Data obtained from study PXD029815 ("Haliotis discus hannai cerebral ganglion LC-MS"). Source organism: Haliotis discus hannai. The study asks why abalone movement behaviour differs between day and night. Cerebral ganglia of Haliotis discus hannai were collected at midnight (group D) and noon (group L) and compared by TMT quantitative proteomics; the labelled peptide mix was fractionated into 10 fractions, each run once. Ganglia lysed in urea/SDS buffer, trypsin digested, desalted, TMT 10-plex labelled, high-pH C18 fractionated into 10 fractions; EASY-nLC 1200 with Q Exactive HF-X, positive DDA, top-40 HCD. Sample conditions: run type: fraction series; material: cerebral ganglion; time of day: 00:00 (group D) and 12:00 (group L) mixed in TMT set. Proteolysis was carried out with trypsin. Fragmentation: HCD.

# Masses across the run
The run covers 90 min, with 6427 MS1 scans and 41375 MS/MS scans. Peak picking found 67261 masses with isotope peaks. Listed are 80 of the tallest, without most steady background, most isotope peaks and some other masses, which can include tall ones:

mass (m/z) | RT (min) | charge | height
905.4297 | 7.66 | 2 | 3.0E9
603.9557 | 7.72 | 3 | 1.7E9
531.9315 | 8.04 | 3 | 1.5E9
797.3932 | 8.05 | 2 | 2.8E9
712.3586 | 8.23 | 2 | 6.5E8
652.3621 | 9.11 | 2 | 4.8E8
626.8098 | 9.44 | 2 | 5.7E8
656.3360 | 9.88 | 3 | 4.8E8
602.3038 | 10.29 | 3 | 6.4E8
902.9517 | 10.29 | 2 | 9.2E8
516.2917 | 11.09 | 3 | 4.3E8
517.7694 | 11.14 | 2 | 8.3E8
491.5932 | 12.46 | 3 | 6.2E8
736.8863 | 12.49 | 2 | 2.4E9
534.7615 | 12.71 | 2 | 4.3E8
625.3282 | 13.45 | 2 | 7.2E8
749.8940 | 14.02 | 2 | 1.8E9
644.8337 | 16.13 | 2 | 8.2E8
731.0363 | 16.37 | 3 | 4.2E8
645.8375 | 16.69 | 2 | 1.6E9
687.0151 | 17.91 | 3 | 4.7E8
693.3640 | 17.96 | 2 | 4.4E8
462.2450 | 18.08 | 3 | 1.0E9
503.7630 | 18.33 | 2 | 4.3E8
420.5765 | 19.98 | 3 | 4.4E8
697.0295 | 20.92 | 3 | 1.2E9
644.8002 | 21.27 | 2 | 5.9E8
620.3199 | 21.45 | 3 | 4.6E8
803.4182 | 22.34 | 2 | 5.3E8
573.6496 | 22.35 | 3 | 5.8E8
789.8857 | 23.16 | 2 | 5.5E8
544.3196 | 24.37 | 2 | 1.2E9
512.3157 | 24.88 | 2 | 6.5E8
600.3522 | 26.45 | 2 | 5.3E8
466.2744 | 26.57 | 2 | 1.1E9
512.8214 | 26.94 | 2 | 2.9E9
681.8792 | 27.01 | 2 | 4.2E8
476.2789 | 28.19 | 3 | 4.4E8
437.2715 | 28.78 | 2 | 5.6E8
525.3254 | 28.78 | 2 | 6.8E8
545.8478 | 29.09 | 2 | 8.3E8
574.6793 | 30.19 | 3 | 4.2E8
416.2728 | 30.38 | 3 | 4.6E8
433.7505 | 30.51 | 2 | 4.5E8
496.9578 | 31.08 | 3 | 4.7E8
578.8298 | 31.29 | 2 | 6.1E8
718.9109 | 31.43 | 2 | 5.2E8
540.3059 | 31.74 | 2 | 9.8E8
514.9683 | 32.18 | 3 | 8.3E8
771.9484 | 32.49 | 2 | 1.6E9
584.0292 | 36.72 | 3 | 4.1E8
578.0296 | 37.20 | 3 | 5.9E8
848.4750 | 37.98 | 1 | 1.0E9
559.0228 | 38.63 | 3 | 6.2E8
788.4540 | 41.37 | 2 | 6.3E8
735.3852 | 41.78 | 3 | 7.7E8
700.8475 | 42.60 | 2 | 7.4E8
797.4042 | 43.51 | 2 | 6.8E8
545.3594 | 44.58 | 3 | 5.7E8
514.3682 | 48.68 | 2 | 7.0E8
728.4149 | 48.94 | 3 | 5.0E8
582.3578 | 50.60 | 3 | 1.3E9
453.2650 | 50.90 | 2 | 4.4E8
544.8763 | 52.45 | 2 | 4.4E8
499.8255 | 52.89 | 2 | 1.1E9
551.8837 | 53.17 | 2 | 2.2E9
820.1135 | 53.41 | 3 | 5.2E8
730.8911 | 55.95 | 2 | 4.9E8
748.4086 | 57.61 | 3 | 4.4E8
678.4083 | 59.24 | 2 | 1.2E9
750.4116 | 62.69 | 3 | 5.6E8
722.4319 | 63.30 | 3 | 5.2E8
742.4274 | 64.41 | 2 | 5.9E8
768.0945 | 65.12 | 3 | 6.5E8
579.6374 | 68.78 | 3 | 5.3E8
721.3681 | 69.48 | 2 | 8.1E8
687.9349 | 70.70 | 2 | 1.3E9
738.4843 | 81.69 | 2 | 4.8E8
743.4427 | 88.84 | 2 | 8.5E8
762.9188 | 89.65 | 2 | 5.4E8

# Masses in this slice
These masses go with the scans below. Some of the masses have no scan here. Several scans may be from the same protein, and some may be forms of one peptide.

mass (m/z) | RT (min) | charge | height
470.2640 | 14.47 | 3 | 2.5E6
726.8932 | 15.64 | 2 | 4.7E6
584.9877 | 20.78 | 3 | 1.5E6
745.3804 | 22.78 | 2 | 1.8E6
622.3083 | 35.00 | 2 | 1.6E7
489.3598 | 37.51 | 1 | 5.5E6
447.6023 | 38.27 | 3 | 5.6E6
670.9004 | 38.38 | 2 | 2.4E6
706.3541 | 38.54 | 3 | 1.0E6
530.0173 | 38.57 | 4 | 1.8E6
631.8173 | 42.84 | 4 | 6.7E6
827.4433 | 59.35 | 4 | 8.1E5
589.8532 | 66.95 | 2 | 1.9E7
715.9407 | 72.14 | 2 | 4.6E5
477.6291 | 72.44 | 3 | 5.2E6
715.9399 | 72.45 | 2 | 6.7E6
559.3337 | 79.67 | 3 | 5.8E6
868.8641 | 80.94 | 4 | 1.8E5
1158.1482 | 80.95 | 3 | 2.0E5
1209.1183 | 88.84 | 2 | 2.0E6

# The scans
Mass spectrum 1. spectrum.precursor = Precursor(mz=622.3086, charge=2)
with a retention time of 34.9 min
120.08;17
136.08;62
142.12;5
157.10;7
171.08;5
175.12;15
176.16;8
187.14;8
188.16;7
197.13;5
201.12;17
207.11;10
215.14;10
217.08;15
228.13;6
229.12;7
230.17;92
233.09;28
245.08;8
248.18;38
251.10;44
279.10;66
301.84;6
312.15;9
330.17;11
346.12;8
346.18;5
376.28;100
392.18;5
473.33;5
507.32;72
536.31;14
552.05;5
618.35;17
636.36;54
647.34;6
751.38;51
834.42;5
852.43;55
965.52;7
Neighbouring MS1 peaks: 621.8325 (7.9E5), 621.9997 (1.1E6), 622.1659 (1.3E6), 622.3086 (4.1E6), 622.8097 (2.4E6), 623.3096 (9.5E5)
Peaks accounted for:
376.28 → y_1+
507.32 → y_2+
636.36 → y_3+
751.38 → y_4+
852.43 → y_5+
965.52 → y_6+
279.10 → b_2+
392.18 → b_3+
618.35 → y_3-H2O+
834.42 → y_5-H2O+
251.10 → a_2+
187.14 → int IT-CO
197.13 → int IT-H2O
201.12 → int DI-CO
215.14 → int IT
217.08 → int TD
229.12 → int DI
245.08 → int DE
312.15 → int DIT-H2O
330.17 → int DIT
346.12 → int TDE
136.08 → imm(Y)
230.17 → tag ion
Best candidate: YDITDEMK[TMT6plex] [almost certain]

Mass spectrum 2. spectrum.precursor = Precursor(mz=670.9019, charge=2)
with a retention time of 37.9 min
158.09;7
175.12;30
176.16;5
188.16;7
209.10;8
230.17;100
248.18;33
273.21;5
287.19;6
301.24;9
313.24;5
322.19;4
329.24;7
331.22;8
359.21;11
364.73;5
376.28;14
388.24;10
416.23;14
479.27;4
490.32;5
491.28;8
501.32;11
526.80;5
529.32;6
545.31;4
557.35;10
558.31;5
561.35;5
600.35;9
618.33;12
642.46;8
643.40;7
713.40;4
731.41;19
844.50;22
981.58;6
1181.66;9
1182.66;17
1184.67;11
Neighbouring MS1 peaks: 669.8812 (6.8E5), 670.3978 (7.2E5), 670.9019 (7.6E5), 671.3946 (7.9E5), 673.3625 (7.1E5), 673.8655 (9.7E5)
Peaks accounted for:
175.12 → y_1+
981.58 → y_9+
359.21 → b_1+
618.33 → b_4+
731.41 → b_5+
844.50 → b_6+
491.28 → b_7++
526.80 → b_8++
158.09 → y_1-NH3+
479.27 → y_4-NH3+
713.40 → b_5-H2O+
331.22 → a_1+
322.19 → int IHA
230.17 → tag ion
Best candidate: [TMT6plex]-ETASLIHALR with an M+1 precursor [almost certain]

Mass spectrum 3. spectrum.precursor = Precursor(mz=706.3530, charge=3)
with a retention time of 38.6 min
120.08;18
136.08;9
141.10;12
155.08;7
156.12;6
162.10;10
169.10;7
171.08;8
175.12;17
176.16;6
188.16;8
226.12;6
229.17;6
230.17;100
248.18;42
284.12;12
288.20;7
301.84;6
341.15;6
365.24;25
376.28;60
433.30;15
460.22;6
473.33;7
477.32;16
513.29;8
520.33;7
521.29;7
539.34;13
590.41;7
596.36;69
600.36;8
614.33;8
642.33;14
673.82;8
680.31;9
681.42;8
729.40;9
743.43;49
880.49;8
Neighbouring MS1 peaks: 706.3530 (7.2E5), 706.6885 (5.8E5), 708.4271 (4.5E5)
Peaks accounted for:
376.28 → y_1+
539.34 → y_2+
596.36 → y_3+
743.43 → y_4+
880.49 → y_5+
513.29 → b_3+
120.08 → imm(F)
136.08 → imm(Y)
230.17 → tag ion
Best candidate: [TMT6plex]-PADGFDYQNHFGYK[TMT6plex] [highly likely]

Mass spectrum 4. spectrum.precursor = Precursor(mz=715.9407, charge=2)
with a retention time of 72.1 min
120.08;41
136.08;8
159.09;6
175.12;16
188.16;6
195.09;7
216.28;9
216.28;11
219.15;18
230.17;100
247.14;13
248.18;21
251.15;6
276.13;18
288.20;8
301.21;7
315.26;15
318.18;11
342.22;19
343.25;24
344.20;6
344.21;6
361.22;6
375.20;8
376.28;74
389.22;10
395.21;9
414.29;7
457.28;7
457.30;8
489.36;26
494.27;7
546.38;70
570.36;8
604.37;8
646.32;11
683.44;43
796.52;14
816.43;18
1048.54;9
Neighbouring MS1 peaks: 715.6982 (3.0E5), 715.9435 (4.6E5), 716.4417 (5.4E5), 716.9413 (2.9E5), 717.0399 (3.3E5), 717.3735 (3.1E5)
Peaks accounted for:
376.28 → y_1+
489.36 → y_2+
546.38 → y_3+
683.44 → y_4+
796.52 → y_5+
247.14 → b_2+
318.18 → b_3+
375.20 → b_4+
219.15 → a_2+
195.09 → int HG
251.15 → int LH
276.13 → int FAG
389.22 → int AGFL
120.08 → imm(F)
230.17 → tag ion
Best candidate: VFAGFLLHGIK[TMT6plex] [almost certain]

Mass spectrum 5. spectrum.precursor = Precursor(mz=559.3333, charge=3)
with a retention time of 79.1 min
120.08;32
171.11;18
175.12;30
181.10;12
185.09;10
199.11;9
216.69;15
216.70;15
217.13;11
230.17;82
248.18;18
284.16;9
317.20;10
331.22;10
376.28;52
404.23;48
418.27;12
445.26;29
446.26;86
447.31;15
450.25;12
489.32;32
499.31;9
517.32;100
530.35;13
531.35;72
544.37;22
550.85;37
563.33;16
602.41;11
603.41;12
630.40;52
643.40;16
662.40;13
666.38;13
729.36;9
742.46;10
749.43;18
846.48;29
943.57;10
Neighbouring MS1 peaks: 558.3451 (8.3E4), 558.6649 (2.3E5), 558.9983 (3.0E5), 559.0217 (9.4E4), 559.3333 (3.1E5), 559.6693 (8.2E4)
Peaks accounted for:
175.12 → y_1+
450.25 → y_3+
563.33 → y_4+
662.40 → y_5+
749.43 → y_6+
846.48 → y_7+
317.20 → b_1+
404.23 → b_2+
517.32 → b_3+
630.40 → b_4+
499.31 → b_3-H2O+
489.32 → a_3+
602.41 → a_4+
284.16 → int PSV
120.08 → imm(F)
230.17 → tag ion
603.41 → a_4+ M+1
Best candidate: [TMT6plex]-SSLIPTPSVIFQR with an M+2 precursor [almost certain]

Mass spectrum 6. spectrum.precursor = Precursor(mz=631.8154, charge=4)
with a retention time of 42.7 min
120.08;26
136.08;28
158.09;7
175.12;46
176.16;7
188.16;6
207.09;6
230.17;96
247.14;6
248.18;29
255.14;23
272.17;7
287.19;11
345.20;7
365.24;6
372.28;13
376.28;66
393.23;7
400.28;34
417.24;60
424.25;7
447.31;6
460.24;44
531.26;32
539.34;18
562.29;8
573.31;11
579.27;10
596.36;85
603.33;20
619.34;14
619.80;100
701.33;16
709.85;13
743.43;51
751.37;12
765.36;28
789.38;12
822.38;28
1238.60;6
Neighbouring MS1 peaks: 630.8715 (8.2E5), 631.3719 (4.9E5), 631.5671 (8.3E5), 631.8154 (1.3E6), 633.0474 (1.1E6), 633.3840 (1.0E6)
Peaks accounted for:
376.28 → y_1+
539.34 → y_2+
596.36 → y_3+
743.43 → y_4+
393.23 → b_1+
460.24 → b_6++
562.29 → b_8++
1238.60 → b_9+
619.80 → b_9++
701.33 → b_10++
765.36 → b_11++
822.38 → b_12++
619.34 → b_3-NH3+
365.24 → a_1+
120.08 → imm(F)
136.08 → imm(Y)
230.17 → tag ion
Best candidate: [TMT6plex]-YSRPADGFDYQNHFGYK[TMT6plex] with an M+1 precursor [almost certain]

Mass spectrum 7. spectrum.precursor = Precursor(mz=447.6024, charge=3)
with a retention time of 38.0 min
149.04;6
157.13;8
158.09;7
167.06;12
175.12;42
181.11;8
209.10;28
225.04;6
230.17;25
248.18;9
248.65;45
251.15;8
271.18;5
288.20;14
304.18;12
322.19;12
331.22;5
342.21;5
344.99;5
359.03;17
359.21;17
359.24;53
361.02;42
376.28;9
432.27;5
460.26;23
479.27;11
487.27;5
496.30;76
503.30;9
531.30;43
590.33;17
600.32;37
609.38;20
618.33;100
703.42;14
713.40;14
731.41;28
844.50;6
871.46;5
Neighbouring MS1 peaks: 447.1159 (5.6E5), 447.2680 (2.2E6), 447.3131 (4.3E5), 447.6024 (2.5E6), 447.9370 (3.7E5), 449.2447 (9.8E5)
Peaks accounted for:
175.12 → y_1+
288.20 → y_2+
359.24 → y_3+
496.30 → y_4+
248.65 → y_4++
609.38 → y_5+
359.21 → b_1+
460.26 → b_2+
531.30 → b_3+
618.33 → b_4+
731.41 → b_5+
844.50 → b_6+
158.09 → y_1-NH3+
271.18 → y_2-NH3+
342.21 → y_3-NH3+
479.27 → y_4-NH3+
600.32 → b_4-H2O+
713.40 → b_5-H2O+
331.22 → a_1+
432.27 → a_2+
503.30 → a_3+
590.33 → a_4+
703.42 → a_5+
181.11 → int HA-CO
209.10 → int HA
251.15 → int IH
322.19 → int IHA
230.17 → tag ion
Best candidate: [TMT6plex]-ETASLIHALR with an M+1 precursor [almost certain]

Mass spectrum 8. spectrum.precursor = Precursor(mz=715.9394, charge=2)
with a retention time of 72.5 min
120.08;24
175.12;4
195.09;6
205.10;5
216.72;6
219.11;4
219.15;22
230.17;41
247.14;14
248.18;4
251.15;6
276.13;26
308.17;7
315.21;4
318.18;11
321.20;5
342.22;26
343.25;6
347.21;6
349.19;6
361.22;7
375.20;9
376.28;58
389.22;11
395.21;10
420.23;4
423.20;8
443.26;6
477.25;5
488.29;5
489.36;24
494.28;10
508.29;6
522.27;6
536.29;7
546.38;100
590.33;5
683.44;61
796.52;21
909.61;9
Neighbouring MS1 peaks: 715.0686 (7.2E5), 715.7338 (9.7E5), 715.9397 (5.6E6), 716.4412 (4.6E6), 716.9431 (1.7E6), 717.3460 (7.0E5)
The same precursor as scan 4 and at about the same time. The peaks in common include that scan's b_2+, b_3+, b_4+, y_1+, y_2+, y_3+, y_4+ and y_5+.
Peaks accounted for:
376.28 → y_1+
489.36 → y_2+
546.38 → y_3+
683.44 → y_4+
796.52 → y_5+
909.61 → y_6+
247.14 → b_2+
318.18 → b_3+
375.20 → b_4+
522.27 → b_5+
219.15 → a_2+
347.21 → a_4+
494.28 → a_5+
195.09 → int HG
205.10 → int GF
219.11 → int FA
251.15 → int LH
276.13 → int FAG
308.17 → int LHG
389.22 → int AGFL
423.20 → int FAGF
120.08 → imm(F)
230.17 → tag ion
Best candidate: VFAGFLLHGIK[TMT6plex] [almost certain]

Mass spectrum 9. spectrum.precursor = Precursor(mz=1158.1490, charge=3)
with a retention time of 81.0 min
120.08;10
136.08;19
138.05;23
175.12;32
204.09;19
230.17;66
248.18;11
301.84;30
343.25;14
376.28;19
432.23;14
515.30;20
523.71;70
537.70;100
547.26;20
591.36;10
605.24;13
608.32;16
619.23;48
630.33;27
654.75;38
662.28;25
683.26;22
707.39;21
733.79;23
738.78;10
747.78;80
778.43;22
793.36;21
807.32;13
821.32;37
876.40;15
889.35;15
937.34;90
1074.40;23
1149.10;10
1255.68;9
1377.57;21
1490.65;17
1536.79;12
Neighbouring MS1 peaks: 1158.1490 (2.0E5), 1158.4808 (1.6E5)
Peaks accounted for:
175.12 → y_1+
793.36 → y_6+
432.23 → b_2+
547.26 → b_3+
662.28 → b_4+
937.34 → b_6+
1074.40 → b_7+
537.70 → b_7++
619.23 → b_8++
654.75 → b_9++
683.26 → b_10++
747.78 → b_11++
821.32 → b_12++
876.40 → y_7-CH4SO+
1377.57 → y_12-CH4SO+
1490.65 → y_13-CH4SO+
738.78 → b_11-H2O++
120.08 → imm(F)
136.08 → imm(Y)
230.17 → tag ion
Best candidate: [TMT6plex]-SDDDC[Carbamidomethyl]DHYAGEFYILGDEAEM[Oxidation]PWGYDR with an M+1 precursor [highly likely]

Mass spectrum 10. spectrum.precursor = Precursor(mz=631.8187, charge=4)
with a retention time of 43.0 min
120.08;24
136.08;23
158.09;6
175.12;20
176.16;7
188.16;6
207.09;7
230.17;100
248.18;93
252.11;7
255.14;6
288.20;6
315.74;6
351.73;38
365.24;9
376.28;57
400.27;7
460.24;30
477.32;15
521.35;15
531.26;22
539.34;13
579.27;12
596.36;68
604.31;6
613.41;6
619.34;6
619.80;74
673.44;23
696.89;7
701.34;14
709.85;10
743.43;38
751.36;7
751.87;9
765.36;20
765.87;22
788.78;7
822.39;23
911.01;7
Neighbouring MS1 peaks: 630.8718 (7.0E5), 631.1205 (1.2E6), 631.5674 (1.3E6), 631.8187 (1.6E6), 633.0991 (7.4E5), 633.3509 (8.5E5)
Peaks accounted for:
376.28 → y_1+
539.34 → y_2+
596.36 → y_3+
743.43 → y_4+
460.24 → b_6++
619.80 → b_9++
701.34 → b_10++
765.36 → b_11++
822.39 → b_12++
765.87 → y_10-NH3++
619.34 → b_3-NH3+
365.24 → a_1+
252.11 → int NH
120.08 → imm(F)
136.08 → imm(Y)
230.17 → tag ion
Best candidate: [TMT6plex]-YSRPADGFDYQNHFGYK[TMT6plex] with an M+1 precursor [almost certain]

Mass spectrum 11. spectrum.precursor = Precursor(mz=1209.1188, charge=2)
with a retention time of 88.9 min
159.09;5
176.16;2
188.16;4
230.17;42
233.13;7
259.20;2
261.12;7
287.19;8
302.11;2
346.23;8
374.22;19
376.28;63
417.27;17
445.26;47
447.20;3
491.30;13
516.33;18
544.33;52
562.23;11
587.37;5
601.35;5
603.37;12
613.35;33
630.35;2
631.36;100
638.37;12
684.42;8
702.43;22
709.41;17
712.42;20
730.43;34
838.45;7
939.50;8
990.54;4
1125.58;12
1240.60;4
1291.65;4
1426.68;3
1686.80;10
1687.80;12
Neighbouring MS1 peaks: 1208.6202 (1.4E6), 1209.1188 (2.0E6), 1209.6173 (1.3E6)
Peaks accounted for:
376.28 → y_1+
491.30 → y_2+
638.37 → y_3+
709.41 → y_4+
838.45 → y_5+
939.50 → y_6+
1125.58 → y_7+
1240.60 → y_8+
1426.68 → y_9+
1686.80 → y_11+
287.19 → b_1+
374.22 → b_2+
445.26 → b_3+
544.33 → b_4+
631.36 → b_5+
730.43 → b_6+
990.54 → b_8+
1291.65 → b_10+
613.35 → b_5-H2O+
712.42 → b_6-H2O+
259.20 → a_1+
346.23 → a_2+
417.27 → a_3+
516.33 → a_4+
603.37 → a_5+
702.43 → a_6+
233.13 → int PY-CO
261.12 → int PY
302.11 → int WD
447.20 → int PYW
562.23 → int PYWD
159.09 → imm(W)
230.17 → tag ion
1687.80 → y_11+ M+1
Best candidate: [TMT6plex]-GSAVSVPYWDWTEAFDK[TMT6plex] with an M+1 precursor [almost certain]

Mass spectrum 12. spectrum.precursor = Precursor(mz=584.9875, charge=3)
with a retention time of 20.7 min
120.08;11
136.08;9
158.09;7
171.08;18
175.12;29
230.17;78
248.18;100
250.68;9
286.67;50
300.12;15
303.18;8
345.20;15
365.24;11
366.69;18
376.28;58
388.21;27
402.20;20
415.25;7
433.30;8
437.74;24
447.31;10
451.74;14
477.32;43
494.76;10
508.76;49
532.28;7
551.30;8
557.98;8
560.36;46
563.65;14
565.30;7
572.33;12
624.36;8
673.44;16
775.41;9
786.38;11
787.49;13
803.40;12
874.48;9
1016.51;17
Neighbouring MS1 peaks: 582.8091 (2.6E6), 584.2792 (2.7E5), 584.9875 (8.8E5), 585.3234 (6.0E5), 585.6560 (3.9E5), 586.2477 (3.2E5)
Peaks accounted for:
376.28 → y_1+
477.32 → y_2+
624.36 → y_3+
572.33 → b_3+
286.67 → b_3++
366.69 → b_4++
803.40 → b_5+
402.20 → b_5++
451.74 → b_6++
1016.51 → b_7+
508.76 → b_7++
565.30 → b_8++
560.36 → y_3-CH4SO+
673.44 → y_4-CH4SO+
787.49 → y_5-CH4SO+
786.38 → b_5-NH3+
775.41 → a_5+
563.65 → parent-CH4SO+++
230.17 → tag ion
Best candidate: [TMT6plex]-RADC[Carbamidomethyl]AVNLM[Oxidation]TK[TMT6plex] [almost certain]

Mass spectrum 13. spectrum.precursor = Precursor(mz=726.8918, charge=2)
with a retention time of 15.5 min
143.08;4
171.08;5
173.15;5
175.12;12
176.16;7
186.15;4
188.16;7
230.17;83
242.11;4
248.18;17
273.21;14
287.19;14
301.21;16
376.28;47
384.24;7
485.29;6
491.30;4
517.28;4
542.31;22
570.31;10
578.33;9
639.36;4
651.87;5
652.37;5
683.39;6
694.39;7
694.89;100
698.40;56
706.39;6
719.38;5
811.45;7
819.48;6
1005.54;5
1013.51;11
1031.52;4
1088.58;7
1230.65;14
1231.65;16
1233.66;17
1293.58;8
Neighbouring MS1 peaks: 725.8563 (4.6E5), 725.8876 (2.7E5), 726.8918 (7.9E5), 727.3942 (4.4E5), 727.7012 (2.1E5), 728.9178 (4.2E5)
Peaks accounted for:
376.28 → y_1+
491.30 → y_2+
578.33 → y_3+
706.39 → y_4+
819.48 → y_5+
1005.54 → y_7+
301.21 → b_1+
1088.58 → y_8-CH4SO+
384.24 → b_2-CH4SO+
570.31 → b_4-CH4SO+
683.39 → b_5-CH4SO+
811.45 → b_6-CH4SO+
1013.51 → b_8-CH4SO+
273.21 → a_1+
694.89 → parent-CH4SO++
230.17 → tag ion
Best candidate: [TMT6plex]-AM[Oxidation]GELQSDK[TMT6plex] [almost certain]

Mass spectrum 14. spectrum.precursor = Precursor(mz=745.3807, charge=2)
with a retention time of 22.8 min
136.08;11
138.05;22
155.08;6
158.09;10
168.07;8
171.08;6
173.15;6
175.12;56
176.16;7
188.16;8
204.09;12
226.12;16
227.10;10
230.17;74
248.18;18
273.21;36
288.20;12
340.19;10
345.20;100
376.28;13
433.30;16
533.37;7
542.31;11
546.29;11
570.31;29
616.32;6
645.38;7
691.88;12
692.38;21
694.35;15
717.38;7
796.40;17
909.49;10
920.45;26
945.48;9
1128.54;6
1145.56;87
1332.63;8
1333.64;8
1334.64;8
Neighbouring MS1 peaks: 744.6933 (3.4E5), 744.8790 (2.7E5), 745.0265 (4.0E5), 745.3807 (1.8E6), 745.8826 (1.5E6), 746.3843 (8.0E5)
Peaks accounted for:
175.12 → y_1+
694.35 → y_5+
920.45 → y_7+
1145.56 → y_9+
345.20 → b_1+
570.31 → b_3+
796.40 → b_5+
909.49 → b_6+
158.09 → y_1-NH3+
1128.54 → y_9-NH3+
542.31 → a_3+
226.12 → int PQ
227.10 → int PE
340.19 → int PEL
136.08 → imm(Y)
230.17 → tag ion
Best candidate: [TMT6plex]-DPQPELYQN[Deamidated]R [highly likely]; or [TMT6plex]-DPQPELYQ[Deamidated]NR [less likely]
Same sequence; the site is what is uncertain.

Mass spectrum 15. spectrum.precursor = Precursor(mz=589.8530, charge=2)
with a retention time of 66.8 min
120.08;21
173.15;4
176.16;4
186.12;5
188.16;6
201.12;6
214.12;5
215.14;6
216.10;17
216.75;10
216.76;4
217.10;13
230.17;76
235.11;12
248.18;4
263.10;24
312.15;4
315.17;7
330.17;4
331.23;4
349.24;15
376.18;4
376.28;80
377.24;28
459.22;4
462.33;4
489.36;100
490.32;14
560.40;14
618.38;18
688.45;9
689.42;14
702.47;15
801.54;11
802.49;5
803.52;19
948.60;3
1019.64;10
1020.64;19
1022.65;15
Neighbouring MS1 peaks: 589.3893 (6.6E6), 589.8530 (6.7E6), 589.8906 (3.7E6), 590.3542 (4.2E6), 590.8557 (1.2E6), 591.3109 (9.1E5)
Peaks accounted for:
376.28 → y_1+
489.36 → y_2+
702.47 → y_4+
803.52 → y_5+
263.10 → b_2+
376.18 → b_3+
459.22 → b_4-H2O+
235.11 → a_2+
186.12 → int NV-CO
214.12 → int NV
215.14 → int IT
216.10 → int TN
312.15 → int DIT-H2O
315.17 → int TNV
330.17 → int DIT
120.08 → imm(F)
230.17 → tag ion
Best candidate: FDITNVLK[TMT6plex] [almost certain]

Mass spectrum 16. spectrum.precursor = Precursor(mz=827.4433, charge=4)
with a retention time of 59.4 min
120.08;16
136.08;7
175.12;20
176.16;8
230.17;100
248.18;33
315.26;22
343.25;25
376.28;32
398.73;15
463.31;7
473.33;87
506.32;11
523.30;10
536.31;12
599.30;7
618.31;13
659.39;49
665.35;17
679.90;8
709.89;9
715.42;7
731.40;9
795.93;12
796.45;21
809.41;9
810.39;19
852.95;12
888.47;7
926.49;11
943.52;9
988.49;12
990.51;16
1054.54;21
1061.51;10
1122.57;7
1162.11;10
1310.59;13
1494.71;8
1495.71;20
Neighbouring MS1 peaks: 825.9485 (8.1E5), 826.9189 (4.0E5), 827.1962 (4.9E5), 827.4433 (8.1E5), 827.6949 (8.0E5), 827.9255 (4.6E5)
Peaks accounted for:
376.28 → y_1+
473.33 → y_2+
659.39 → y_4+
796.45 → y_5+
398.73 → y_5++
943.52 → y_6+
618.31 → b_4+
731.40 → b_5+
1061.51 → b_8+
709.89 → b_9++
795.93 → b_11++
852.95 → b_13++
926.49 → b_14++
990.51 → b_15++
1054.54 → b_16++
120.08 → imm(F)
230.17 → tag ion
Best candidate: [TMT6plex]-AMGELQSDK[TMT6plex]TAGGFQQIAAFHGEPK[TMT6plex] with an M+1 precursor [almost certain]

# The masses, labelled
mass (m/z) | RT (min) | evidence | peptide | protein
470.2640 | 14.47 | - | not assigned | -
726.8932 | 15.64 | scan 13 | [TMT6plex]-AM[Oxidation]GELQSDK[TMT6plex] | Hemocyanin type 2 (A0A7R6MNQ8)
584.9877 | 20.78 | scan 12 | [TMT6plex]-RADC[Carbamidomethyl]AVNLM[Oxidation]TK[TMT6plex] | Hemocyanin type 2 (A0A7R6MNQ8)
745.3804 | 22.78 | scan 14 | [TMT6plex]-DPQPELYQN[Deamidated]R (site uncertain) | Hemocyanin type 2 (A0A7R6MNQ8)
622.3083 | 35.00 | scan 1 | YDITDEMK[TMT6plex] | Hemocyanin type 2 (A0A7R6MNQ8)
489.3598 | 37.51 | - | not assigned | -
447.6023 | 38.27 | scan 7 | [TMT6plex]-ETASLIHALR with an M+1 precursor | Hemocyanin type 2 (A0A7R6MNQ8)
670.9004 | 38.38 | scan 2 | [TMT6plex]-ETASLIHALR with an M+1 precursor | Hemocyanin type 2 (A0A7R6MNQ8)
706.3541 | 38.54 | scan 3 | [TMT6plex]-PADGFDYQNHFGYK[TMT6plex] | Hemocyanin type 2 (A0A7R6MNQ8)
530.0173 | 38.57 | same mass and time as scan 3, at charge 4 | [TMT6plex]-PADGFDYQNHFGYK[TMT6plex] | Hemocyanin type 2 (A0A7R6MNQ8)
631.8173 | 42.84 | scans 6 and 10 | [TMT6plex]-YSRPADGFDYQNHFGYK[TMT6plex] with an M+1 precursor | Hemocyanin type 2 (A0A7R6MNQ8)
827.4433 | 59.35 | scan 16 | [TMT6plex]-AMGELQSDK[TMT6plex]TAGGFQQIAAFHGEPK[TMT6plex] with an M+1 precursor | Hemocyanin type 2 (A0A7R6MNQ8)
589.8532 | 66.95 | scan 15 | FDITNVLK[TMT6plex] | Hemocyanin type 2 (A0A7R6MNQ8)
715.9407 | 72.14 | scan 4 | VFAGFLLHGIK[TMT6plex] | Hemocyanin type 2 (A0A7R6MNQ8)
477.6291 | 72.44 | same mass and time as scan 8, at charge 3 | VFAGFLLHGIK[TMT6plex] | Hemocyanin type 2 (A0A7R6MNQ8)
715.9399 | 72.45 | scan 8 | VFAGFLLHGIK[TMT6plex] | Hemocyanin type 2 (A0A7R6MNQ8)
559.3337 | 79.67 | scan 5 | [TMT6plex]-SSLIPTPSVIFQR with an M+2 precursor | Hemocyanin type 2 (A0A7R6MNQ8)
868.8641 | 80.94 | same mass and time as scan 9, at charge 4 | [TMT6plex]-SDDDC[Carbamidomethyl]DHYAGEFYILGDEAEM[Oxidation]PWGYDR with an M+1 precursor | Hemocyanin type 2 (A0A7R6MNQ8)
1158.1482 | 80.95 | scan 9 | [TMT6plex]-SDDDC[Carbamidomethyl]DHYAGEFYILGDEAEM[Oxidation]PWGYDR with an M+1 precursor | Hemocyanin type 2 (A0A7R6MNQ8)
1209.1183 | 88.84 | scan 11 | [TMT6plex]-GSAVSVPYWDWTEAFDK[TMT6plex] with an M+1 precursor | Hemocyanin type 2 (A0A7R6MNQ8)

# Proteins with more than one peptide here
- Scans 1, 2, 3, 4, 5, 6, 7, 8, 9, 10, 11, 12, 13, 14, 15 and 16: 13 peptides of Hemocyanin type 2 (A0A7R6MNQ8, Haliotis discus). These scans cover residues 756-763, 833-857, 1119-1129, 1141-1167, 1313-1329, 1367-1376, 1485-1501, 1658-1667, 2037-2049, 2293-2303 and 2414-2421 of its 3426 residues.